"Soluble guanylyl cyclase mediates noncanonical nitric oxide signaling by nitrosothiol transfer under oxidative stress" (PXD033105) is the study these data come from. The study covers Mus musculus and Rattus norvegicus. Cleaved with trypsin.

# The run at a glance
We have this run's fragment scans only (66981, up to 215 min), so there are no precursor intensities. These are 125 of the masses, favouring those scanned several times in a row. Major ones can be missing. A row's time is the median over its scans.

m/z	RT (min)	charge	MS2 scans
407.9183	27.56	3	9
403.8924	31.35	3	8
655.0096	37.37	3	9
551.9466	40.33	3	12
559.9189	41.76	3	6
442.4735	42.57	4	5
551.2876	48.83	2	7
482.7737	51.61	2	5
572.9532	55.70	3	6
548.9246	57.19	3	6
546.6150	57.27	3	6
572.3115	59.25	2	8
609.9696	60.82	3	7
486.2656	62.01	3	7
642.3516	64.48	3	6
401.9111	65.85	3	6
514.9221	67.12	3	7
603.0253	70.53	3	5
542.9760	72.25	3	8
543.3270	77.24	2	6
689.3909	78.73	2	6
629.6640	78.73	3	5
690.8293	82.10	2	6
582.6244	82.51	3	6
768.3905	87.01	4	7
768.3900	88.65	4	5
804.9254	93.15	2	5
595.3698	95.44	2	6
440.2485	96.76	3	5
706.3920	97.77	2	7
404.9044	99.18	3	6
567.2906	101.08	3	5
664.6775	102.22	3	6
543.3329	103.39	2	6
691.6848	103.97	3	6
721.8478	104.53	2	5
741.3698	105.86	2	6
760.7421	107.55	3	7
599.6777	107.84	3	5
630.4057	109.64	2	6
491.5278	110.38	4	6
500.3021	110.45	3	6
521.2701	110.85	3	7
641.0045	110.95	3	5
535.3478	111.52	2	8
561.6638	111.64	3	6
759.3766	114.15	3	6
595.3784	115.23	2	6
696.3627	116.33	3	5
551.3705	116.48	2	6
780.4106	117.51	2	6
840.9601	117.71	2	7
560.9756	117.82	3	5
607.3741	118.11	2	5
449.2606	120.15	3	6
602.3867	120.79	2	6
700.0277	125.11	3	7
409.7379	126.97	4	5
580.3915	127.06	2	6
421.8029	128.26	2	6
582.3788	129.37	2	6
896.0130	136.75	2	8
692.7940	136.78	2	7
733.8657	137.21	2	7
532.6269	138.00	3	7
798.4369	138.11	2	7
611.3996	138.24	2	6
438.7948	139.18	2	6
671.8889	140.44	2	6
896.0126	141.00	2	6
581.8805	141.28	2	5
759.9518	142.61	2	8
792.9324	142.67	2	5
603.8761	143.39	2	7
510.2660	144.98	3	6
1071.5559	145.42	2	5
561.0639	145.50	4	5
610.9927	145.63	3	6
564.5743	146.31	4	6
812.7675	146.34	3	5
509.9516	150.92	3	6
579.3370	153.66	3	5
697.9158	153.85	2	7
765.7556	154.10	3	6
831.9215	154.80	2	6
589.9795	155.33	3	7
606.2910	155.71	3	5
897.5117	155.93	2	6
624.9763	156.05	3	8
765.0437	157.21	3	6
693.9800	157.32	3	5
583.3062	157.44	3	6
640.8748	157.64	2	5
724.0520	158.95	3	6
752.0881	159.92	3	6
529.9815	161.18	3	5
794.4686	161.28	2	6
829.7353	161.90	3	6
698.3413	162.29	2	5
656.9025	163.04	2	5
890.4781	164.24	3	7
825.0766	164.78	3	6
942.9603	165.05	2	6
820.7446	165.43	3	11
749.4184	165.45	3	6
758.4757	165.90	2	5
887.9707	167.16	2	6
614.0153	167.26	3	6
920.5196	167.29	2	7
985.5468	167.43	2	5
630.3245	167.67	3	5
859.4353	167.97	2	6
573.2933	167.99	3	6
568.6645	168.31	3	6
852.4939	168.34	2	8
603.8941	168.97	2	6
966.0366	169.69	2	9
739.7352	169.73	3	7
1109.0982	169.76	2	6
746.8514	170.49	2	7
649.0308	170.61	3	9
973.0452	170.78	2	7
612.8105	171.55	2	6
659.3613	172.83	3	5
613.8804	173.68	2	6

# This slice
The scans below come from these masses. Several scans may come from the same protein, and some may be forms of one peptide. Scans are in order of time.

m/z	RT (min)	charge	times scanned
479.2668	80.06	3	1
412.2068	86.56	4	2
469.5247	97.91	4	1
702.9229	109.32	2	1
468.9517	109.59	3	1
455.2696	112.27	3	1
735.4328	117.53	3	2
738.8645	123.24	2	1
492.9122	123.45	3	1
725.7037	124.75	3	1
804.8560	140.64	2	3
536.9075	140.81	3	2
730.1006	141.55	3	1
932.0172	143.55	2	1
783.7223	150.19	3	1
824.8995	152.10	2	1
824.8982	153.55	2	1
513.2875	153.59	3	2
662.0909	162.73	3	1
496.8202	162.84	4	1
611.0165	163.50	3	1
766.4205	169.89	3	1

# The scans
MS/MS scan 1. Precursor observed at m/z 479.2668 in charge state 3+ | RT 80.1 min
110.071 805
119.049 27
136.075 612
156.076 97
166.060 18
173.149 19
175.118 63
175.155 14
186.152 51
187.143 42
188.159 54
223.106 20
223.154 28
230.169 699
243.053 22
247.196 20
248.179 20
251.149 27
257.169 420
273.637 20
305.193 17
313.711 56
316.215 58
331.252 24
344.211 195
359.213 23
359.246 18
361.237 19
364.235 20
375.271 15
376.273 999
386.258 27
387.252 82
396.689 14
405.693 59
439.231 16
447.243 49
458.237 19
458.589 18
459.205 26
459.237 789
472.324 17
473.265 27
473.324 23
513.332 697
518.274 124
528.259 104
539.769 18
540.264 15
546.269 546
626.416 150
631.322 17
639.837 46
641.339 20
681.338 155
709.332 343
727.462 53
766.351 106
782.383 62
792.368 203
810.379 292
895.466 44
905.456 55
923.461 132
Labelled peaks: 376.273 = y1 +K[TMT6plex] | 513.332 = y2 +H | 257.169 = y2^2 | 626.416 = y3 +L | 313.711 = y3^2 | 727.462 = y4 +T | 364.235 = y4^2 | 344.211 = b1 +[TMT6plex]-N | 459.237 = b2 +D | 546.269 = b3 +S | 709.332 = b4 +Y | 810.379 = b5 +T | 923.461 = b6 +L | 359.246 = y1-NH3 | 528.259 = b3-H2O | 792.368 = b5-H2O | 905.456 = b6-H2O | 316.215 = a1 | 518.274 = a3 | 681.338 = a4 | 782.383 = a5 | 895.466 = a6 | 473.265 = p-H2O^3 | 223.154 = int LH-CO | 251.149 = int LH | 110.071 = immonium H | 136.075 = immonium Y | 230.169 = tag ion
Likeliest peptide: [TMT6plex]-NDSYTLHK[TMT6plex]
Probability: 0.99
From: 26S proteasome regulatory subunit 8 (Psmc5, P62198, Rattus norvegicus)

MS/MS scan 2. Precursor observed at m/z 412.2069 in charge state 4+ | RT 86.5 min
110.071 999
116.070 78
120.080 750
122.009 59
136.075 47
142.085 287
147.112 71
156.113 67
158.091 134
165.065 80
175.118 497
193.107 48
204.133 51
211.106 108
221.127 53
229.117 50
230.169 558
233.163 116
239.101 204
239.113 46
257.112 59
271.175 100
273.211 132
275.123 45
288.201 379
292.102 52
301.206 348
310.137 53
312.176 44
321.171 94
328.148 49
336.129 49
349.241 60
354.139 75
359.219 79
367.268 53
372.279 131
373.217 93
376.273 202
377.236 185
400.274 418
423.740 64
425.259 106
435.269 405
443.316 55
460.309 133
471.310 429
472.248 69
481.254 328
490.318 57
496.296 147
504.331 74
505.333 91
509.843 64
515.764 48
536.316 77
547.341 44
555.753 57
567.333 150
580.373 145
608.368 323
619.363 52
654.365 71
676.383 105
Labelled peaks: 175.118 = y1 +R | 288.201 = y2 +I | 435.269 = y3 +F | 536.316 = y4 +T | 301.206 = b1 +[TMT6plex]-A | 400.274 = b2 +V | 471.310 = b3 +A | 608.368 = b4 +H | 373.217 = b5^2 +H | 423.740 = b6^2 +T | 481.254 = b7^2 +D | 321.171 = b7^3 | 555.753 = b8^2 +C[Methylthio] | 158.091 = y1-NH3 | 271.175 = y2-NH3 | 472.248 = b7-H2O^2 | 273.211 = a1 | 372.279 = a2 | 443.316 = a3 | 580.373 = a4 | 239.113 = int HT | 275.123 = int HH | 336.129 = int HTD-H2O | 354.139 = int HTD | 110.071 = immonium H | 120.080 = immonium F | 230.169 = tag ion
Likeliest peptide: [TMT6plex]-AVAHHTDC[Methylthio]TFIR
Probability: 0.99
From: 26S proteasome regulatory subunit 8 (Psmc5, P62198, Rattus norvegicus)

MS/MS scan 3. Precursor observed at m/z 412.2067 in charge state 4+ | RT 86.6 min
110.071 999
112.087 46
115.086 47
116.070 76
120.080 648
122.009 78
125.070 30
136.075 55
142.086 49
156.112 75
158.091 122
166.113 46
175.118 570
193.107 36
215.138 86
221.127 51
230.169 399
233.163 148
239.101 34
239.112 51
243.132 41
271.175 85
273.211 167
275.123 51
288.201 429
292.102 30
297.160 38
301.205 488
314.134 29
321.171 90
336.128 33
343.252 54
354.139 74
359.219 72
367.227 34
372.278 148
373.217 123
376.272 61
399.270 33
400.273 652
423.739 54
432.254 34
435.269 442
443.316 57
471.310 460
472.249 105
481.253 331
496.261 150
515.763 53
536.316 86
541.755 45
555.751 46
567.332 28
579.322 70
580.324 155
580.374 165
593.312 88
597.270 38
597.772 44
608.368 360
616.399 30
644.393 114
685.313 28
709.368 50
The same precursor as scan 2 and at about the same time. The peaks in common include scan 2's b6^2, b7^2, b7^3, b8^2, y1, y2, y3 and y4.
Labelled peaks: 175.118 = y1 +R | 288.201 = y2 +I | 435.269 = y3 +F | 536.316 = y4 +T | 685.313 = y5 +C[Methylthio] | 301.205 = b1 +[TMT6plex]-A | 400.273 = b2 +V | 471.310 = b3 +A | 608.368 = b4 +H | 373.217 = b5^2 +H | 423.739 = b6^2 +T | 481.253 = b7^2 +D | 321.171 = b7^3 | 555.751 = b8^2 +C[Methylthio] | 158.091 = y1-NH3 | 271.175 = y2-NH3 | 472.249 = b7-H2O^2 | 597.270 = b9-H2O^2 | 273.211 = a1 | 372.278 = a2 | 443.316 = a3 | 580.374 = a4 | 239.112 = int HT | 275.123 = int HH | 336.128 = int HTD-H2O | 354.139 = int HTD | 110.071 = immonium H | 112.087 = immonium R-NH3 | 120.080 = immonium F | 230.169 = tag ion | 597.772 = b9-H2O^2 isotope
Likeliest peptide: [TMT6plex]-AVAHHTDC[Methylthio]TFIR
Probability: 0.99
From: 26S proteasome regulatory subunit 8 (Psmc5, P62198, Rattus norvegicus)

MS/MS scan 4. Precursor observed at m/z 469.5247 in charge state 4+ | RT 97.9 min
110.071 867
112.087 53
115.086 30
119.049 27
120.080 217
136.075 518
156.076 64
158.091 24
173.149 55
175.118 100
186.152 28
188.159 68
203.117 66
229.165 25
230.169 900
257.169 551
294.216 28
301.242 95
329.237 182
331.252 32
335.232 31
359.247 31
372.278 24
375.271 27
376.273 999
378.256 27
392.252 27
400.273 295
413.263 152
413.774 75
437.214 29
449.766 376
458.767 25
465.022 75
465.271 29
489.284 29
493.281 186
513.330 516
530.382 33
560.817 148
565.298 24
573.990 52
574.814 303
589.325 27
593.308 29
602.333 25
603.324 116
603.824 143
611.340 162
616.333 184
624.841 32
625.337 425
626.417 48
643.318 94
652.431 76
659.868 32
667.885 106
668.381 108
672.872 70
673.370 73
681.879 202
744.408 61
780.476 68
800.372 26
Relative to scan 1, this peptide measures about 439.29 Da heavier. The peaks in common include scan 1's y1, y2, y2^2 and y3.
Labelled peaks: 376.273 = y1 +K[TMT6plex] | 513.330 = y2 +H | 257.169 = y2^2 | 626.417 = y3 +L | 489.284 = y6^2 +SYT | 329.237 = b1 +[TMT6plex]-V | 400.273 = b2 +A | 335.232 = b4^2 +LR | 392.252 = b5^2 +N | 449.766 = b6^2 +D | 493.281 = b7^2 +S | 574.814 = b8^2 +Y | 625.337 = b9^2 +T | 681.879 = b10^2 +L | 359.247 = y1-NH3 | 652.431 = b4-NH3 | 616.333 = b9-H2O^2 | 672.872 = b10-H2O^2 | 673.370 = b10-NH3^2 | 301.242 = a1 | 372.278 = a2 | 465.022 = p-H2O^4 | 465.271 = p-NH3^4 | 110.071 = immonium H | 112.087 = immonium R-NH3 | 136.075 = immonium Y | 230.169 = tag ion
Likeliest peptide: [TMT6plex]-VALRNDSYTLHK[TMT6plex]
Probability: 0.99
From: 26S proteasome regulatory subunit 8 (Psmc5, P62198, Rattus norvegicus)

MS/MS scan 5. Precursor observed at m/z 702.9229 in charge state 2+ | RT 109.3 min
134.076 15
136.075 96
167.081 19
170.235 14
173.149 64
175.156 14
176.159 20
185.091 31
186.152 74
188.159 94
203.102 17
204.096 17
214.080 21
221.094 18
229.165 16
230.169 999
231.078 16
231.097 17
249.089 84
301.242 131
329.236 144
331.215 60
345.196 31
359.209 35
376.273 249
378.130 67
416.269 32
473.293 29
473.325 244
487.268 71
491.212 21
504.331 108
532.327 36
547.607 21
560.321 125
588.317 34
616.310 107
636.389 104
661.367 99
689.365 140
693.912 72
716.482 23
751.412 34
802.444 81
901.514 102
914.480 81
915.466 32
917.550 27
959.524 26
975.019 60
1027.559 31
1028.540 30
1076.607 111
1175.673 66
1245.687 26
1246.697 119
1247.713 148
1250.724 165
Labelled peaks: 376.273 = y1 +K[TMT6plex] | 504.331 = y2 +Q | 716.482 = y4 +LV | 1076.607 = y8 | 329.236 = b1 +[TMT6plex]-V | 416.269 = b2 +S | 473.293 = b3 +G | 560.321 = b4 +S | 689.365 = b5 +E | 802.444 = b6 +L | 901.514 = b7 +V | 301.242 = a1 | 532.327 = a4 | 661.367 = a5 | 693.912 = p-H2O^2 | 230.169 = tag ion
Likeliest peptide: [TMT6plex]-VSGSELVQK[TMT6plex]
Probability: 0.99
From: 26S proteasome regulatory subunit 8 (Psmc5, P62198, Rattus norvegicus)

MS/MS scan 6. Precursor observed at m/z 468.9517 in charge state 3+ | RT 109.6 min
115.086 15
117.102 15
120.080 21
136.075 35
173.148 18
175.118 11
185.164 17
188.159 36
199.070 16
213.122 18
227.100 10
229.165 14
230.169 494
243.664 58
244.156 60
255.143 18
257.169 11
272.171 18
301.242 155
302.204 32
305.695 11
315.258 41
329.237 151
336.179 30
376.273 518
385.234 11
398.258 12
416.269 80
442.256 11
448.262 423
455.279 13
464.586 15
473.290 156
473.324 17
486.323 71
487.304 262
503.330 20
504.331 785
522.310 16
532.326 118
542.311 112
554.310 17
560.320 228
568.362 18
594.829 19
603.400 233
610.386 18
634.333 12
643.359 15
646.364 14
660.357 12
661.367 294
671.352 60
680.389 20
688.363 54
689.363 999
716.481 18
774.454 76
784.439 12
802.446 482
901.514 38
The same neutral mass as scan 5, at another charge and at about the same time. Recurring here: that scan's b3, b4, b5, b6, b7, y1, y2 and y4.
Labelled peaks: 376.273 = y1 +K[TMT6plex] | 504.331 = y2 +Q | 603.400 = y3 +V | 302.204 = y3^2 | 716.481 = y4 +L | 329.237 = b1 +[TMT6plex]-V | 416.269 = b2 +S | 473.290 = b3 +G | 560.320 = b4 +S | 689.363 = b5 +E | 802.446 = b6 +L | 901.514 = b7 +V | 486.323 = y2-H2O | 487.304 = y2-NH3 | 244.156 = y2-NH3^2 | 398.258 = b2-H2O | 455.279 = b3-H2O | 542.311 = b4-H2O | 671.352 = b5-H2O | 784.439 = b6-H2O | 301.242 = a1 | 532.326 = a4 | 661.367 = a5 | 774.454 = a6 | 230.169 = tag ion
Likeliest peptide: [TMT6plex]-VSGSELVQK[TMT6plex]
Probability: 0.99
From: 26S proteasome regulatory subunit 8 (Psmc5, P62198, Rattus norvegicus)

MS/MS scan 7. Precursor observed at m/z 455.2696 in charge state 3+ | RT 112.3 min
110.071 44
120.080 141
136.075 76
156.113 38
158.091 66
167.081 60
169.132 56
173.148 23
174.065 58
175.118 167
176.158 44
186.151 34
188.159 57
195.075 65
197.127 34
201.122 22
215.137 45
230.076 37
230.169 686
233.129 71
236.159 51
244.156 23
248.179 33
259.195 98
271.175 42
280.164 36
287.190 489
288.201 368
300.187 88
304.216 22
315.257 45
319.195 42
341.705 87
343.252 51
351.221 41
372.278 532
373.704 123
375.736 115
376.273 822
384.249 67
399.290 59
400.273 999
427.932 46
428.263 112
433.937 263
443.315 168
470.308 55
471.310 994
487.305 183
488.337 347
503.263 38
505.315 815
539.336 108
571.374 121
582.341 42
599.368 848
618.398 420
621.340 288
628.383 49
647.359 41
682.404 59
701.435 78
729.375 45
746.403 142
Labelled peaks: 376.273 = y1 +K[TMT6plex] | 505.315 = y2 +E | 618.398 = y3 +L | 287.190 = b1 +[TMT6plex]-G | 400.273 = b2 +I | 471.310 = b3 +A | 599.368 = b4 +Q | 746.403 = b5 +M[Oxidation] | 487.305 = y2-H2O | 244.156 = y2-H2O^2 | 701.435 = y4-CH4SO | 582.341 = b4-NH3 | 729.375 = b5-NH3 | 259.195 = a1 | 372.278 = a2 | 443.315 = a3 | 571.374 = a4 | 433.937 = p-CH4SO^3 | 682.404 = p^2 | 230.169 = tag ion
Likeliest peptide: [TMT6plex]-GIAQM[Oxidation]LEK[TMT6plex]
Probability: 0.99
From: Casein kinase II subunit beta (Csnk2b, P67874, Rattus norvegicus)

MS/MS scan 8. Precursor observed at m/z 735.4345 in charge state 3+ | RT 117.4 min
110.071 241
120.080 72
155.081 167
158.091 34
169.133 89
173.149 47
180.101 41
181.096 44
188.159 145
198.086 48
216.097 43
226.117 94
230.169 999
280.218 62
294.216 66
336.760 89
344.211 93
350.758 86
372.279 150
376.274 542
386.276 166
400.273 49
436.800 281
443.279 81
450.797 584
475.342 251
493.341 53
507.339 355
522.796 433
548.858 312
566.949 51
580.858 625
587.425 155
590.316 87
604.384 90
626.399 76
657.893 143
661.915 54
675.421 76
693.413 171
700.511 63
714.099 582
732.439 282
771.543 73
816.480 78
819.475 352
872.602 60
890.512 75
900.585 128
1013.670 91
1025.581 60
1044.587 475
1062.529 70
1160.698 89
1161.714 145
Labelled peaks: 376.274 = y1 +K[TMT6plex] | 475.342 = y2 +V | 604.384 = y3 +E | 675.421 = y4 +A | 732.439 = y5 +G | 819.475 = y6 +S | 890.512 = y7 +A | 1044.587 = y9 +PG | 522.796 = y9^2 | 587.425 = b1 +[TMT6plex]-K[TMT6plex] | 294.216 = b1^2 | 700.511 = b2 +I | 350.758 = b2^2 | 771.543 = b3 +A | 386.276 = b3^2 | 900.585 = b4 +E | 450.797 = b4^2 | 1013.670 = b5 +L | 507.339 = b5^2 | 1160.698 = b6 +M[Oxidation] | 580.858 = b6^2 | 657.893 = b8^2 +PG | 693.413 = b9^2 +A | 714.099 = p-CH4SO^3 | 155.081 = int PG | 198.086 = int GAS-H2O | 216.097 = int GAS | 226.117 = int PGA | 230.169 = tag ion
Likeliest peptide: [TMT6plex]-K[TMT6plex]IAELM[Oxidation]PGASGAEVK[TMT6plex]
Probability: 0.99
From: 26S proteasome regulatory subunit 8 (Psmc5, P62198, Rattus norvegicus)

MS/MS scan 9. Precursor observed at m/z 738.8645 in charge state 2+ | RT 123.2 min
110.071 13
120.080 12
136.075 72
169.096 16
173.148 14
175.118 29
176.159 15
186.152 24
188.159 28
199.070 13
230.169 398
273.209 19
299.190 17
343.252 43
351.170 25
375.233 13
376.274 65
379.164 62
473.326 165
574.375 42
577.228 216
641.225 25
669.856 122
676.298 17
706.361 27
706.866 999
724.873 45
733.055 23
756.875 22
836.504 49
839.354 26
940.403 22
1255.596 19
Labelled peaks: 376.274 = y1 +K[TMT6plex] | 473.326 = y2 +P | 574.375 = y3 +T | 836.504 = y5 +VY | 379.164 = b1 +[TMT6plex]-C[Methylthio] | 641.225 = b3 +M[Oxidation]D | 577.228 = b3-CH4SO | 676.298 = b4-CH4SO | 839.354 = b5-CH4SO | 940.403 = b6-CH4SO | 351.170 = a1 | 706.866 = p-CH4SO^2 | 136.075 = immonium Y | 230.169 = tag ion
Likeliest peptide: [TMT6plex]-C[Methylthio]M[Oxidation]DVYTPK[TMT6plex]
Probability: 0.99
From: Casein kinase II subunit beta (Csnk2b, P67874, Rattus norvegicus)

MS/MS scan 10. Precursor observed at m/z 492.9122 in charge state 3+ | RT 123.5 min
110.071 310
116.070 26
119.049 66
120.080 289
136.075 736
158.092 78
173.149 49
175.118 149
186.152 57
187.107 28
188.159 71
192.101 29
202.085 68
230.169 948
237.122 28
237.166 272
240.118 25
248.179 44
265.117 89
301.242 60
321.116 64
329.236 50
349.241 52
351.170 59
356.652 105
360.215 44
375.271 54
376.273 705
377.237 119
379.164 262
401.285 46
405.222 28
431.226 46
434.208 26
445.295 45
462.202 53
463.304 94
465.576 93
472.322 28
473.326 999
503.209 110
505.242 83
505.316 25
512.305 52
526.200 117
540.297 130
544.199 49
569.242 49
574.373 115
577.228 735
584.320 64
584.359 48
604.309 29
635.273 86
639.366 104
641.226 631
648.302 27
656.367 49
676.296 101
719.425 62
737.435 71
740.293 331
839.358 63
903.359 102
Same neutral mass as scan 9, in a different charge state and at about the same time. Shared peaks include that scan's b1, b3, y1, y2 and y3.
Labelled peaks: 376.273 = y1 +K[TMT6plex] | 473.326 = y2 +P | 237.166 = y2^2 | 574.373 = y3 +T | 737.435 = y4 +Y | 379.164 = b1 +[TMT6plex]-C[Methylthio] | 526.200 = b2 +M[Oxidation] | 641.226 = b3 +D | 740.293 = b4 +V | 903.359 = b5 +Y | 719.425 = y4-H2O | 360.215 = y4-H2O^2 | 462.202 = b2-CH4SO | 577.228 = b3-CH4SO | 676.296 = b4-CH4SO | 839.358 = b5-CH4SO | 351.170 = a1 | 237.122 = int YT-CO | 265.117 = int YT | 136.075 = immonium Y | 230.169 = tag ion
Likeliest peptide: [TMT6plex]-C[Methylthio]M[Oxidation]DVYTPK[TMT6plex]
Probability: 0.99
From: Casein kinase II subunit beta (Csnk2b, P67874, Rattus norvegicus)

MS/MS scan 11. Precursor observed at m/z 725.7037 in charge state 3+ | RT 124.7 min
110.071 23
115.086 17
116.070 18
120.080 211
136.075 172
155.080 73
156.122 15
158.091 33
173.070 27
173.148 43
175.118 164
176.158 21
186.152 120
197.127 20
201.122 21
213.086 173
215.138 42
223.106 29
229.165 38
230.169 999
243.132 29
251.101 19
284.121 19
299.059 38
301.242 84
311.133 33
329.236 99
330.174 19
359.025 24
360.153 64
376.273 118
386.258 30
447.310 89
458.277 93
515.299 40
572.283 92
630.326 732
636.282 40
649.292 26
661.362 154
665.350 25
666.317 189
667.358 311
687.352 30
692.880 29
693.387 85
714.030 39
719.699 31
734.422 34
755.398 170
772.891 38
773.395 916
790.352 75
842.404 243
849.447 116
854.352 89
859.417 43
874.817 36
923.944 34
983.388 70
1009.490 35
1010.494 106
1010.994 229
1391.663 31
Labelled peaks: 175.118 = y1 +R | 666.317 = y6 | 667.358 = y9^2 +FYK[TMT6plex] | 773.395 = y11^2 +PD | 859.417 = y13^2 +GD | 923.944 = y14^2 +E | 329.236 = b1 +[TMT6plex]-V | 458.277 = b2 +E | 515.299 = b3 +G | 630.326 = b4 +D | 842.404 = b6 +PD | 755.398 = b9^2 +FYK[TMT6plex] | 158.091 = y1-NH3 | 649.292 = y6-NH3 | 301.242 = a1 | 719.699 = p-H2O^3 | 155.080 = int PG | 213.086 = int DP | 223.106 = int SY-CO | 251.101 = int SY | 360.153 = int PDF | 120.080 = immonium F | 136.075 = immonium Y | 230.169 = tag ion
Likeliest peptide: [TMT6plex]-VEGDPDFYK[TMT6plex]PGSSYR
Probability: 0.99
From: Spondin-1 (Spon1, P35446, Rattus norvegicus)

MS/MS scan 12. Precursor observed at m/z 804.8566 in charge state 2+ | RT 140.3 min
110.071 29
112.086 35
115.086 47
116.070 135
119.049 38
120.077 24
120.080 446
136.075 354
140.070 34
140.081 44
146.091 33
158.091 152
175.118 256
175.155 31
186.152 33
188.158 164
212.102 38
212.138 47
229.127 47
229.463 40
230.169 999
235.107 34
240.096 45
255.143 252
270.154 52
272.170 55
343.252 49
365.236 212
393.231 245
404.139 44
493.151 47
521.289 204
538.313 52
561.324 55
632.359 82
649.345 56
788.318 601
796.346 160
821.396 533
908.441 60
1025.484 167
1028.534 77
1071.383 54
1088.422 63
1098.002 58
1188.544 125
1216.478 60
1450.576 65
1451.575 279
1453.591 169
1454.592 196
Labelled peaks: 175.118 = y1 +R | 272.170 = y2 +P | 788.318 = y6 | 1088.422 = y9 +QGD | 1216.478 = y10 +Q | 393.231 = b1 +[TMT6plex]-Y | 521.289 = b2 +Q | 649.345 = b3 +Q | 821.396 = b5 +GD | 1025.484 = b7 +FG | 1188.544 = b8 +Y | 158.091 = y1-NH3 | 255.143 = y2-NH3 | 404.139 = y3-NH3 | 365.236 = a1 | 796.346 = p-NH3^2 | 112.086 = immonium R-NH3 | 120.080 = immonium F | 136.075 = immonium Y | 230.169 = tag ion
Likeliest peptide: [TMT6plex]-YQQGDFGYC[Methylthio]PR
Probability: 0.99
From: Casein kinase II subunit beta (Csnk2b, P67874, Rattus norvegicus)

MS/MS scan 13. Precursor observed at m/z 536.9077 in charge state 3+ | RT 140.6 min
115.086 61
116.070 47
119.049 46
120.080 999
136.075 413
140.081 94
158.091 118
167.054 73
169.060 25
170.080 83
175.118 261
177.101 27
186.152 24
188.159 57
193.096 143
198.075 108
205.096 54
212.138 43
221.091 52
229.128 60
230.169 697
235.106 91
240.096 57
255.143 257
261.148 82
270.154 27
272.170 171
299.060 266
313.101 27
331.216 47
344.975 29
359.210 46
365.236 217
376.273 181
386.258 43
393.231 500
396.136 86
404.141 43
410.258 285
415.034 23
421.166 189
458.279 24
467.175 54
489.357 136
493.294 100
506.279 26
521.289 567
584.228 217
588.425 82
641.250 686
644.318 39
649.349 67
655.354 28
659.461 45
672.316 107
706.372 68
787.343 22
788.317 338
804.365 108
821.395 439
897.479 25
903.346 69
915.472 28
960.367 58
The same neutral mass as scan 12, in a different charge state and at about the same time. Shared peaks include scan 12's b1, b2, b3, b5, y1, y2 and y6.
Labelled peaks: 175.118 = y1 +R | 272.170 = y2 +P | 421.166 = y3 +C[Methylthio] | 584.228 = y4 +Y | 641.250 = y5 +G | 788.317 = y6 +F | 903.346 = y7 +D | 960.367 = y8 +G | 393.231 = b1 +[TMT6plex]-Y | 521.289 = b2 +Q | 649.349 = b3 +Q | 706.372 = b4 +G | 821.395 = b5 +D | 158.091 = y1-NH3 | 255.143 = y2-NH3 | 404.141 = y3-NH3 | 804.365 = b5-NH3 | 365.236 = a1 | 493.294 = a2 | 177.101 = int FG-CO | 193.096 = int GY-CO | 205.096 = int FG | 221.091 = int GY | 120.080 = immonium F | 136.075 = immonium Y | 230.169 = tag ion
Likeliest peptide: [TMT6plex]-YQQGDFGYC[Methylthio]PR
Probability: 0.99
From: Casein kinase II subunit beta (Csnk2b, P67874, Rattus norvegicus)

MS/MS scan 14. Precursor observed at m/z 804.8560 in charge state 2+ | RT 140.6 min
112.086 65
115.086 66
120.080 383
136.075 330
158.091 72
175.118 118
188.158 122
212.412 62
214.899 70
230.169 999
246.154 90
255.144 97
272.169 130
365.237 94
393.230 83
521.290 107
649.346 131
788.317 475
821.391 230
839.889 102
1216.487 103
Same precursor as scan 12 and at about the same time. The peaks in common include that scan's b1, b2, b3, b5, y1, y2, y6 and y10.
Labelled peaks: 175.118 = y1 +R | 272.169 = y2 +P | 788.317 = y6 | 1216.487 = y10 | 393.230 = b1 +[TMT6plex]-Y | 521.290 = b2 +Q | 649.346 = b3 +Q | 821.391 = b5 +GD | 158.091 = y1-NH3 | 255.144 = y2-NH3 | 365.237 = a1 | 112.086 = immonium R-NH3 | 120.080 = immonium F | 136.075 = immonium Y | 230.169 = tag ion
Likeliest peptide: [TMT6plex]-YQQGDFGYC[Methylthio]PR
Probability: 0.99
From: Casein kinase II subunit beta (Csnk2b, P67874, Rattus norvegicus)

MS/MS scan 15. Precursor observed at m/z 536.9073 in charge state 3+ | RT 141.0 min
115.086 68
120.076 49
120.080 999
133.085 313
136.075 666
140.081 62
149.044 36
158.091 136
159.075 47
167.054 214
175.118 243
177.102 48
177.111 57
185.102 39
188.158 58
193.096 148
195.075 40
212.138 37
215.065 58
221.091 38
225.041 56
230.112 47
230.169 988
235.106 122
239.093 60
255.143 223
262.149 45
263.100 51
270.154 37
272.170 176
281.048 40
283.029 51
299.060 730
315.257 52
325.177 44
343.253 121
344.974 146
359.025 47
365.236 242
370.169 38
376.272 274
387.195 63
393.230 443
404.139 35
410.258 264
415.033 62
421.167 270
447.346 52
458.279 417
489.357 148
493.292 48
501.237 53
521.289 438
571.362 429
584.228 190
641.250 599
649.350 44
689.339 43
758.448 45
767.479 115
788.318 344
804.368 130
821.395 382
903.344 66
Same precursor as scan 13 and at about the same time. The peaks in common include scan 13's b5, y1, y2, y3, y4, y5, y6 and y7.
Labelled peaks: 175.118 = y1 +R | 272.170 = y2 +P | 421.167 = y3 +C[Methylthio] | 584.228 = y4 +Y | 641.250 = y5 +G | 788.318 = y6 +F | 903.344 = y7 +D | 393.230 = b1 +[TMT6plex]-Y | 521.289 = b2 +Q | 649.350 = b3 +Q | 821.395 = b5 +GD | 158.091 = y1-NH3 | 255.143 = y2-NH3 | 404.139 = y3-NH3 | 689.339 = b4-NH3 | 804.368 = b5-NH3 | 365.236 = a1 | 493.292 = a2 | 193.096 = int GY-CO | 221.091 = int GY | 235.106 = int DF-CO | 263.100 = int DF | 120.080 = immonium F | 136.075 = immonium Y | 230.169 = tag ion
Likeliest peptide: [TMT6plex]-YQQGDFGYC[Methylthio]PR
Probability: 0.99
From: Casein kinase II subunit beta (Csnk2b, P67874, Rattus norvegicus)

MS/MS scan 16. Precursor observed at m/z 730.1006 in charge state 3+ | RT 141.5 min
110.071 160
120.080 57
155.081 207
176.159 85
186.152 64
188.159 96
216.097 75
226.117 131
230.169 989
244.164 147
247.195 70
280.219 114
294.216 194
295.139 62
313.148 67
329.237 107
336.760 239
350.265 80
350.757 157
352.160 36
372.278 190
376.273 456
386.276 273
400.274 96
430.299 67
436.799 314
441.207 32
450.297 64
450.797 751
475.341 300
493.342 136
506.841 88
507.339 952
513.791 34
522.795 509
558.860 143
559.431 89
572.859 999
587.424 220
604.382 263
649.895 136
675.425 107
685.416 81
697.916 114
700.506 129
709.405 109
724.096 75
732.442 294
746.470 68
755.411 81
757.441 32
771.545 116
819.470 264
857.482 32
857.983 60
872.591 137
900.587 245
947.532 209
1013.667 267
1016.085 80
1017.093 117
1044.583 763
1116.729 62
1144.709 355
Compared with scan 8, the neutral mass is about 16.00 Da lighter. Recurring here: scan 8's y1, y2, y3, y4, y5, y6, y9 and y9^2. Shifted by that mass, divided by the ion's charge: scan 8's b6 to 1144.709, b6^2 to 572.859, b8^2 to 649.895, b9^2 to 685.416.
Labelled peaks: 376.273 = y1 +K[TMT6plex] | 475.341 = y2 +V | 604.382 = y3 +E | 675.425 = y4 +A | 732.442 = y5 +G | 819.470 = y6 +S | 947.532 = y8 +GA | 1044.583 = y9 +P | 522.795 = y9^2 | 587.424 = b1 +[TMT6plex]-K[TMT6plex] | 294.216 = b1^2 | 700.506 = b2 +I | 350.757 = b2^2 | 771.545 = b3 +A | 386.276 = b3^2 | 900.587 = b4 +E | 450.797 = b4^2 | 1013.667 = b5 +L | 507.339 = b5^2 | 1144.709 = b6 +M | 572.859 = b6^2 | 649.895 = b8^2 +PG | 685.416 = b9^2 +A | 757.441 = b11^2 +SG | 857.482 = b13^2 +AE | 513.791 = y9-H2O^2 | 559.431 = a1 | 872.591 = a4 | 724.096 = p-H2O^3 | 155.081 = int PG | 216.097 = int GAS | 226.117 = int PGA | 313.148 = int PGAS | 441.207 = int PGASGA | 230.169 = tag ion | 857.983 = b13^2 isotope
Likeliest peptide: [TMT6plex]-K[TMT6plex]IAELMPGASGAEVK[TMT6plex]
Probability: 0.99
From: 26S proteasome regulatory subunit 8 (Psmc5, P62198, Rattus norvegicus)

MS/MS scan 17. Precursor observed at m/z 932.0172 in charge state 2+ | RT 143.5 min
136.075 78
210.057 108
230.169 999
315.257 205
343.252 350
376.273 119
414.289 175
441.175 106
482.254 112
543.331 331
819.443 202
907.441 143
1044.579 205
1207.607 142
Compared with scan 16, this peptide measures about 325.26 Da lighter. Shared peaks include scan 16's y1 and y9. Shifted by that mass: that scan's b6 to 819.443 (b5 here).
Labelled peaks: 376.273 = y1 +K[TMT6plex] | 1044.579 = y9 | 1207.607 = y10 +M[Dioxidation] | 343.252 = b1 +[TMT6plex]-I | 414.289 = b2 +A | 543.331 = b3 +E | 819.443 = b5 +LM[Dioxidation] | 315.257 = a1 | 230.169 = tag ion
Likeliest peptide: [TMT6plex]-IAELM[Dioxidation]PGASGAEVK[TMT6plex]
Probability: 0.90
From: 26S proteasome regulatory subunit 8 (Psmc5, P62198, Rattus norvegicus)

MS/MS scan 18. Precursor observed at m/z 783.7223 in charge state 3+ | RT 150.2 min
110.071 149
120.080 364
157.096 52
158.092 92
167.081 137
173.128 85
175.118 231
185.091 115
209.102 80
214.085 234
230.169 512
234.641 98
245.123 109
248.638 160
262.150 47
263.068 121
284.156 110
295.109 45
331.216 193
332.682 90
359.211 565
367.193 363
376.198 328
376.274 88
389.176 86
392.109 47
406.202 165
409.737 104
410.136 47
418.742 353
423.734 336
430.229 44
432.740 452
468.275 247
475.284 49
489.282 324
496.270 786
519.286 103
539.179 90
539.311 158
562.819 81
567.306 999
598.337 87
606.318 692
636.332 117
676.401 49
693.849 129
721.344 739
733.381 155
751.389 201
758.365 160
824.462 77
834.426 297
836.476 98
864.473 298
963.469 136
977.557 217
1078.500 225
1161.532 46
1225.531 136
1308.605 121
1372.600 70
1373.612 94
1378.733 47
Labelled peaks: 175.118 = y1 +R | 262.150 = y2 +S | 406.202 = y4 +GS | 519.286 = y5 +I | 606.318 = y6 +S | 721.344 = y7 +D | 834.426 = y8 +I | 963.469 = y9 +E | 1078.500 = y10 +D | 1225.531 = y11 +M[Oxidation] | 1372.600 = y12 +F | 359.211 = b1 +[TMT6plex]-E | 496.270 = b2 +H | 248.638 = b2^2 | 567.306 = b3 +A | 284.156 = b3^2 | 332.682 = b4^2 +P | 751.389 = b5 +S | 376.198 = b5^2 | 864.473 = b6 +I | 432.740 = b6^2 | 977.557 = b7 +I | 489.282 = b7^2 | 562.819 = b8^2 +F | 636.332 = b9^2 +M[Oxidation] | 693.849 = b10^2 +D | 758.365 = b11^2 +E | 158.092 = y1-NH3 | 245.123 = y2-NH3 | 389.176 = y4-NH3 | 1161.532 = y11-CH4SO | 1308.605 = y12-CH4SO | 733.381 = b5-H2O | 367.193 = b5-H2O^2 | 423.734 = b6-H2O^2 | 331.216 = a1 | 468.275 = a2 | 539.311 = a3 | 836.476 = a6 | 157.096 = int PS-CO | 167.081 = int PS-H2O | 185.091 = int PS | 209.102 = int HA | 263.068 = int M[Oxidation]D | 295.109 = int FM[Oxidation] | 392.109 = int M[Oxidation]DE | 410.136 = int FM[Oxidation]D | 539.179 = int FM[Oxidation]DE | 110.071 = immonium H | 120.080 = immonium F | 230.169 = tag ion | 1373.612 = y12 isotope
Likeliest peptide: [TMT6plex]-EHAPSIIFM[Oxidation]DEIDSIGSSR
Probability: 0.99
From: 26S proteasome regulatory subunit 8 (Psmc5, P62198, Rattus norvegicus)

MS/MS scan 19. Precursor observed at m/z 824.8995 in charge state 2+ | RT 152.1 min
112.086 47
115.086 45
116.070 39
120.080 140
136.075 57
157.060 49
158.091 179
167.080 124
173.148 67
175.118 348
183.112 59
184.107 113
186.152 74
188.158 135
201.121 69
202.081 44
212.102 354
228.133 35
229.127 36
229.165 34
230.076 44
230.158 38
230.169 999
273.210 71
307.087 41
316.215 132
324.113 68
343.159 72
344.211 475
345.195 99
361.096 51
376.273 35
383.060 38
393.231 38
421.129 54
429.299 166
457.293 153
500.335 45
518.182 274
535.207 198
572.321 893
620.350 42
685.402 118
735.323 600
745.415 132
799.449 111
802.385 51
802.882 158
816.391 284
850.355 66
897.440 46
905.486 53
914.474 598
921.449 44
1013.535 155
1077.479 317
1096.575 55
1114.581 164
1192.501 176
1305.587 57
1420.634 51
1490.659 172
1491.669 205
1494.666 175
Labelled peaks: 175.118 = y1 +R | 324.113 = y2 +C[Methylthio] | 535.207 = y4 +PN | 735.323 = y6 +VT | 850.355 = y7 +D | 1077.479 = y9 +IN | 1192.501 = y10 +D | 1305.587 = y11 +I | 344.211 = b1 +[TMT6plex]-N | 457.293 = b2 +I | 572.321 = b3 +D | 685.402 = b4 +I | 799.449 = b5 +N | 914.474 = b6 +D | 1013.535 = b7 +V | 1114.581 = b8 +T | 158.091 = y1-NH3 | 307.087 = y2-NH3 | 421.129 = y3-NH3 | 518.182 = y4-NH3 | 897.440 = b6-NH3 | 1096.575 = b8-H2O | 316.215 = a1 | 429.299 = a2 | 816.391 = p-NH3^2 | 183.112 = int VT-H2O | 184.107 = int PN-CO | 201.121 = int VT | 202.081 = int ND-CO | 212.102 = int PN | 228.133 = int IN | 230.076 = int ND | 343.159 = int DIN | 361.096 = int PNC[Methylthio] | 112.086 = immonium R-NH3 | 230.169 = tag ion
Likeliest peptide: [TMT6plex]-NIDINDVTPNC[Methylthio]R
Probability: 0.99
From: 26S proteasome regulatory subunit 8 (Psmc5, P62198, Rattus norvegicus)

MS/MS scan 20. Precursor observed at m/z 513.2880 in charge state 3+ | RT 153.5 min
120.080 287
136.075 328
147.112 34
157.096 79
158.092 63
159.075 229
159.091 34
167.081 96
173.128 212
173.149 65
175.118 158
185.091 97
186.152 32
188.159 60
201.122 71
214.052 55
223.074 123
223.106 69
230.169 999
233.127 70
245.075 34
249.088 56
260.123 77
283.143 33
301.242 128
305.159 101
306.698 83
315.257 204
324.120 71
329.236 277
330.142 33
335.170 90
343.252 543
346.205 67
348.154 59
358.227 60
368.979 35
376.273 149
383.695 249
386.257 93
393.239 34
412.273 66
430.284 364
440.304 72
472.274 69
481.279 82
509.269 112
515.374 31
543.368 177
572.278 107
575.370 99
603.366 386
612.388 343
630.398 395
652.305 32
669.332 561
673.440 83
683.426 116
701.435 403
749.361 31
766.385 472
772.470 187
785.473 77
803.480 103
Labelled peaks: 175.118 = y1 +R | 572.278 = y4 +SYF | 669.332 = y5 +P | 335.170 = y5^2 | 766.385 = y6 +P | 383.695 = y6^2 | 329.236 = b1 +[TMT6plex]-V | 430.284 = b2 +T | 543.368 = b3 +L | 630.398 = b4 +S | 701.435 = b5 +A | 772.470 = b6 +A | 158.092 = y1-NH3 | 305.159 = y2-NH3 | 652.305 = y5-NH3 | 749.361 = y6-NH3 | 412.273 = b2-H2O | 612.388 = b4-H2O | 683.426 = b5-H2O | 301.242 = a1 | 515.374 = a3 | 673.440 = a5 | 157.096 = int PS-CO | 159.075 = int SA | 167.081 = int PS-H2O | 173.128 = int LS-CO | 185.091 = int PS | 201.122 = int LS | 330.142 = int PSY-H2O | 348.154 = int PSY | 120.080 = immonium F | 136.075 = immonium Y | 230.169 = tag ion
Likeliest peptide: [TMT6plex]-VTLSAAPPSYFR
Probability: 0.99
From: Spondin-1 (Spon1, P35446, Rattus norvegicus)

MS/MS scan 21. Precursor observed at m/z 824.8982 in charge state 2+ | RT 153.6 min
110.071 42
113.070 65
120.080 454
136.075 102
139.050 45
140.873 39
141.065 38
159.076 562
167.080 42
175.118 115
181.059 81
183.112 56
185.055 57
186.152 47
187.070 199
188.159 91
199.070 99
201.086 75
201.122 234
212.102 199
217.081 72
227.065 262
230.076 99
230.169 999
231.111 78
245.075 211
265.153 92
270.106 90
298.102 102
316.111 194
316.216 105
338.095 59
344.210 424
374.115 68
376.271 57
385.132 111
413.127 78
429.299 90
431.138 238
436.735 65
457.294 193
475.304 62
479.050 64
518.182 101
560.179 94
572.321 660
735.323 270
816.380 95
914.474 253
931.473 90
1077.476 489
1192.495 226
The same precursor as scan 19. Recurring here: scan 19's b1, b2, b3, b6, y1, y6, y9 and y10.
Labelled peaks: 175.118 = y1 +R | 735.323 = y6 | 1077.476 = y9 +IND | 1192.495 = y10 +D | 344.210 = b1 +[TMT6plex]-N | 457.294 = b2 +I | 572.321 = b3 +D | 914.474 = b6 +IND | 518.182 = y4-NH3 | 316.216 = a1 | 429.299 = a2 | 816.380 = p-NH3^2 | 230.169 = tag ion
Likeliest peptide: [TMT6plex]-NIDINDVTPNC[Methylthio]R
Probability: 0.90
From: 26S proteasome regulatory subunit 8 (Psmc5, P62198, Rattus norvegicus)

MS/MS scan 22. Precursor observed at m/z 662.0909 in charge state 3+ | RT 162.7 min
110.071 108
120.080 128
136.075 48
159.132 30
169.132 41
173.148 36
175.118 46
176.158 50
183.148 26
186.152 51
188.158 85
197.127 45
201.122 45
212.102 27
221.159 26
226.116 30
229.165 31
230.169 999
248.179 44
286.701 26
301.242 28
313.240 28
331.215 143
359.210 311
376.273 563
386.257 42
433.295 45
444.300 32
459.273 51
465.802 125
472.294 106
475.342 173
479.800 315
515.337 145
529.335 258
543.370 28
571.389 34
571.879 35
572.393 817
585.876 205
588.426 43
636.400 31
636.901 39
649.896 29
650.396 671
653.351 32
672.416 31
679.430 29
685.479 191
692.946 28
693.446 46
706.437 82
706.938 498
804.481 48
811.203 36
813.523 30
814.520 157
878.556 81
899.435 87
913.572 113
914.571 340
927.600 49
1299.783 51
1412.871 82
Labelled peaks: 376.273 = y1 +K[TMT6plex] | 475.342 = y2 +V | 572.393 = y3 +P | 286.701 = y3^2 | 685.479 = y4 +L | 814.520 = y5 +E | 927.600 = y6 +I | 813.523 = y10^2 | 359.210 = b1 +[TMT6plex]-E | 472.294 = b2 +I | 479.800 = b4^2 +K[TMT6plex]E | 529.335 = b5^2 +V | 585.876 = b6^2 +I | 1299.783 = b7 +E | 650.396 = b7^2 | 1412.871 = b8 +L | 706.938 = b8^2 | 331.215 = a1 | 444.300 = a2 | 169.132 = int PV-CO | 197.127 = int PV | 230.169 = tag ion
Likeliest peptide: [TMT6plex]-EIK[TMT6plex]EVIELPVK[TMT6plex]
Probability: 0.99
From: 26S proteasome regulatory subunit 8 (Psmc5, P62198, Rattus norvegicus)

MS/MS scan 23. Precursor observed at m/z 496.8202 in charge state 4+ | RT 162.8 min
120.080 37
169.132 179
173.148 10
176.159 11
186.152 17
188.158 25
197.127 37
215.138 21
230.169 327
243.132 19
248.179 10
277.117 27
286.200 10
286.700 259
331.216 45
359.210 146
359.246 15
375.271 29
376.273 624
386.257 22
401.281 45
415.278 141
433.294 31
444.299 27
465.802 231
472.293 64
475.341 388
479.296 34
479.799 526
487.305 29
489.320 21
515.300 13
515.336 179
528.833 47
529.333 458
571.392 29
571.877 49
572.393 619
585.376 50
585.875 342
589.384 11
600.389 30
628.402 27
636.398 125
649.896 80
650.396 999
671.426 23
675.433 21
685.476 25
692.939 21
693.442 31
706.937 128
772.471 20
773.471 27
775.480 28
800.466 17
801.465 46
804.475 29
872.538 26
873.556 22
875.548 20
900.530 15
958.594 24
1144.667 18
The same neutral mass as scan 22, in a different charge state and at about the same time. Recurring here: scan 22's b6^2, b7^2, b8^2, y1, y2, y3, y3^2 and y4.
Labelled peaks: 376.273 = y1 +K[TMT6plex] | 475.341 = y2 +V | 572.393 = y3 +P | 286.700 = y3^2 | 685.476 = y4 +L | 359.210 = b1 +[TMT6plex]-E | 472.293 = b2 +I | 415.278 = b3^2 +K[TMT6plex] | 958.594 = b4 +E | 479.799 = b4^2 | 529.333 = b5^2 +V | 585.875 = b6^2 +I | 650.396 = b7^2 +E | 706.937 = b8^2 +L | 359.246 = y1-NH3 | 331.216 = a1 | 444.299 = a2 | 169.132 = int PV-CO | 197.127 = int PV | 215.138 = int IE-CO | 243.132 = int IE | 487.305 = int K[TMT6plex]E | 600.389 = int IK[TMT6plex]E | 230.169 = tag ion
Likeliest peptide: [TMT6plex]-EIK[TMT6plex]EVIELPVK[TMT6plex]
Probability: 0.99
From: 26S proteasome regulatory subunit 8 (Psmc5, P62198, Rattus norvegicus)

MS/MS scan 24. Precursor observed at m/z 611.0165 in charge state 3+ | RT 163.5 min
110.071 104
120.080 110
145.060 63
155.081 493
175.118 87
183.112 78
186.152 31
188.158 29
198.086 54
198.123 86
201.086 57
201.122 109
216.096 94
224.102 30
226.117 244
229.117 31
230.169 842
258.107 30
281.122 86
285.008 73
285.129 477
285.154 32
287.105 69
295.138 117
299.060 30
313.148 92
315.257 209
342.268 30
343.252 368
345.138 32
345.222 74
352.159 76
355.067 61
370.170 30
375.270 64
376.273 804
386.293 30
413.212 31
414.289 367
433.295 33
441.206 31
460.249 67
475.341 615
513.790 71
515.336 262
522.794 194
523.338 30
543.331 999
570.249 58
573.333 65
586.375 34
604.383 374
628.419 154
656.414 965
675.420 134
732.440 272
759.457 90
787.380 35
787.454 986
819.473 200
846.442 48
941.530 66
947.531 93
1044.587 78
Against scan 17, this peptide measures about 31.99 Da lighter. Recurring here: that scan's b1, b2, b3, y1 and y9. Moved by the same mass: scan 17's b5 to 787.454.
Labelled peaks: 376.273 = y1 +K[TMT6plex] | 475.341 = y2 +V | 604.383 = y3 +E | 675.420 = y4 +A | 732.440 = y5 +G | 819.473 = y6 +S | 947.531 = y8 +GA | 1044.587 = y9 +P | 522.794 = y9^2 | 343.252 = b1 +[TMT6plex]-I | 414.289 = b2 +A | 543.331 = b3 +E | 656.414 = b4 +L | 787.454 = b5 +M | 941.530 = b7 +PG | 586.375 = y3-H2O | 513.790 = y9-H2O^2 | 315.257 = a1 | 386.293 = a2 | 515.336 = a3 | 628.419 = a4 | 759.457 = a5 | 145.060 = int SG | 155.081 = int PG | 198.086 = int GAS-H2O | 201.086 = int AE | 201.122 = int EV-CO | 216.096 = int GAS | 226.117 = int PGA | 229.117 = int EV | 258.107 = int GAE | 313.148 = int PGAS | 345.138 = int SGAE | 370.170 = int PGASG | 441.206 = int PGASGA | 230.169 = tag ion
Likeliest peptide: [TMT6plex]-IAELMPGASGAEVK[TMT6plex]
Probability: 0.99
From: 26S proteasome regulatory subunit 8 (Psmc5, P62198, Rattus norvegicus)

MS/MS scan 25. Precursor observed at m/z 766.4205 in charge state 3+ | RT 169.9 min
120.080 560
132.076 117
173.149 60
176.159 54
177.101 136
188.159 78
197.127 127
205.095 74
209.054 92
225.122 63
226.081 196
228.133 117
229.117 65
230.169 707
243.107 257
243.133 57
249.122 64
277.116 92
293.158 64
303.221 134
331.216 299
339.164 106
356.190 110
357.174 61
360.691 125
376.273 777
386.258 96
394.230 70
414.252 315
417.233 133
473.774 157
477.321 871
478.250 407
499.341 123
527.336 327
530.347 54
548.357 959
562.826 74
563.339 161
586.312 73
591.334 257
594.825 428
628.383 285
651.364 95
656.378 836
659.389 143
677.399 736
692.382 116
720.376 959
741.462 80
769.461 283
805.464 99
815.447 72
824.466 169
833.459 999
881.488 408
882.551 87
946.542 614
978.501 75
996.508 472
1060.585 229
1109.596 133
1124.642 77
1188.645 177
Labelled peaks: 376.273 = y1 +K[TMT6plex] | 477.321 = y2 +T | 548.357 = y3 +A | 677.399 = y4 +E | 824.466 = y5 +F | 881.488 = y6 +G | 996.508 = y7 +D | 1109.596 = y8 +L | 331.216 = b1 +[TMT6plex]-T | 478.250 = b2 +M[Oxidation] | 591.334 = b3 +L | 720.376 = b4 +E | 833.459 = b5 +L | 946.542 = b6 +L | 1060.585 = b7 +N | 1188.645 = b8 +Q | 530.347 = y3-H2O | 659.389 = y4-H2O | 978.501 = y7-H2O | 414.252 = b2-CH4SO | 527.336 = b3-CH4SO | 656.378 = b4-CH4SO | 769.461 = b5-CH4SO | 815.447 = b5-H2O | 1124.642 = b8-CH4SO | 303.221 = a1 | 563.339 = a3 | 692.382 = a4 | 805.464 = a5 | 177.101 = int GF-CO | 205.095 = int GF | 225.122 = int LE-H2O | 228.133 = int LN | 229.117 = int LD | 243.107 = int NQ | 243.133 = int LE | 249.122 = int FE-CO | 277.116 = int FE | 356.190 = int LNQ | 357.174 = int QLD | 120.080 = immonium F | 230.169 = tag ion
Likeliest peptide: [TMT6plex]-TM[Oxidation]LELLNQLDGFEATK[TMT6plex]
Probability: 0.99
From: 26S proteasome regulatory subunit 8 (Psmc5, P62198, Rattus norvegicus)

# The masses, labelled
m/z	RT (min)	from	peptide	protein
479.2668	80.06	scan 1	[TMT6plex]-NDSYTLHK[TMT6plex]	Psmc5
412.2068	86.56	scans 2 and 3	[TMT6plex]-AVAHHTDC[Methylthio]TFIR	Psmc5
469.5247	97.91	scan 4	[TMT6plex]-VALRNDSYTLHK[TMT6plex]	Psmc5
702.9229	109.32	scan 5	[TMT6plex]-VSGSELVQK[TMT6plex]	Psmc5
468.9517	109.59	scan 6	[TMT6plex]-VSGSELVQK[TMT6plex]	Psmc5
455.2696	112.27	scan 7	[TMT6plex]-GIAQM[Oxidation]LEK[TMT6plex]	Csnk2b
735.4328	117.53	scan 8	[TMT6plex]-K[TMT6plex]IAELM[Oxidation]PGASGAEVK[TMT6plex]	Psmc5
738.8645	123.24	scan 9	[TMT6plex]-C[Methylthio]M[Oxidation]DVYTPK[TMT6plex]	Csnk2b
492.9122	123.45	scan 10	[TMT6plex]-C[Methylthio]M[Oxidation]DVYTPK[TMT6plex]	Csnk2b
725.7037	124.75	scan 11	[TMT6plex]-VEGDPDFYK[TMT6plex]PGSSYR	Spon1
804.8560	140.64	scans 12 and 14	[TMT6plex]-YQQGDFGYC[Methylthio]PR	Csnk2b
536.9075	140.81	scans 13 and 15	[TMT6plex]-YQQGDFGYC[Methylthio]PR	Csnk2b
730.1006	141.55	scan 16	[TMT6plex]-K[TMT6plex]IAELMPGASGAEVK[TMT6plex]	Psmc5
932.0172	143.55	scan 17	[TMT6plex]-IAELM[Dioxidation]PGASGAEVK[TMT6plex]	Psmc5
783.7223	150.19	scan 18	[TMT6plex]-EHAPSIIFM[Oxidation]DEIDSIGSSR	Psmc5
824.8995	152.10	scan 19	[TMT6plex]-NIDINDVTPNC[Methylthio]R	Psmc5
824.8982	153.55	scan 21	[TMT6plex]-NIDINDVTPNC[Methylthio]R	Psmc5
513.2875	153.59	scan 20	[TMT6plex]-VTLSAAPPSYFR	Spon1
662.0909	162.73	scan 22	[TMT6plex]-EIK[TMT6plex]EVIELPVK[TMT6plex]	Psmc5
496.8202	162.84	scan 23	[TMT6plex]-EIK[TMT6plex]EVIELPVK[TMT6plex]	Psmc5
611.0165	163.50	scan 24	[TMT6plex]-IAELMPGASGAEVK[TMT6plex]	Psmc5
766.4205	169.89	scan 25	[TMT6plex]-TM[Oxidation]LELLNQLDGFEATK[TMT6plex]	Psmc5

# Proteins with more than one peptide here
- Scans 1, 2, 3, 4, 5, 6, 8, 16, 17, 18, 19, 21, 22, 23, 24 and 25: 10 peptides of 26S proteasome regulatory subunit 8 (Psmc5, P62198, Rattus norvegicus). These scans cover residues 102-125, 160-170, 202-222, 240-258, 272-287 and 346-360 of its 406 residues.
- Scans 7, 9, 10, 12, 13, 14 and 15: 3 peptides of Casein kinase II subunit beta (Csnk2b, P67874, Rattus norvegicus). These scans cover residues 93-111 and 140-147 of its 215 residues.
- Scans 11 and 20: 2 peptides of Spondin-1 (Spon1, P35446, Rattus norvegicus). These scans cover residues 65-91 of its 807 residues.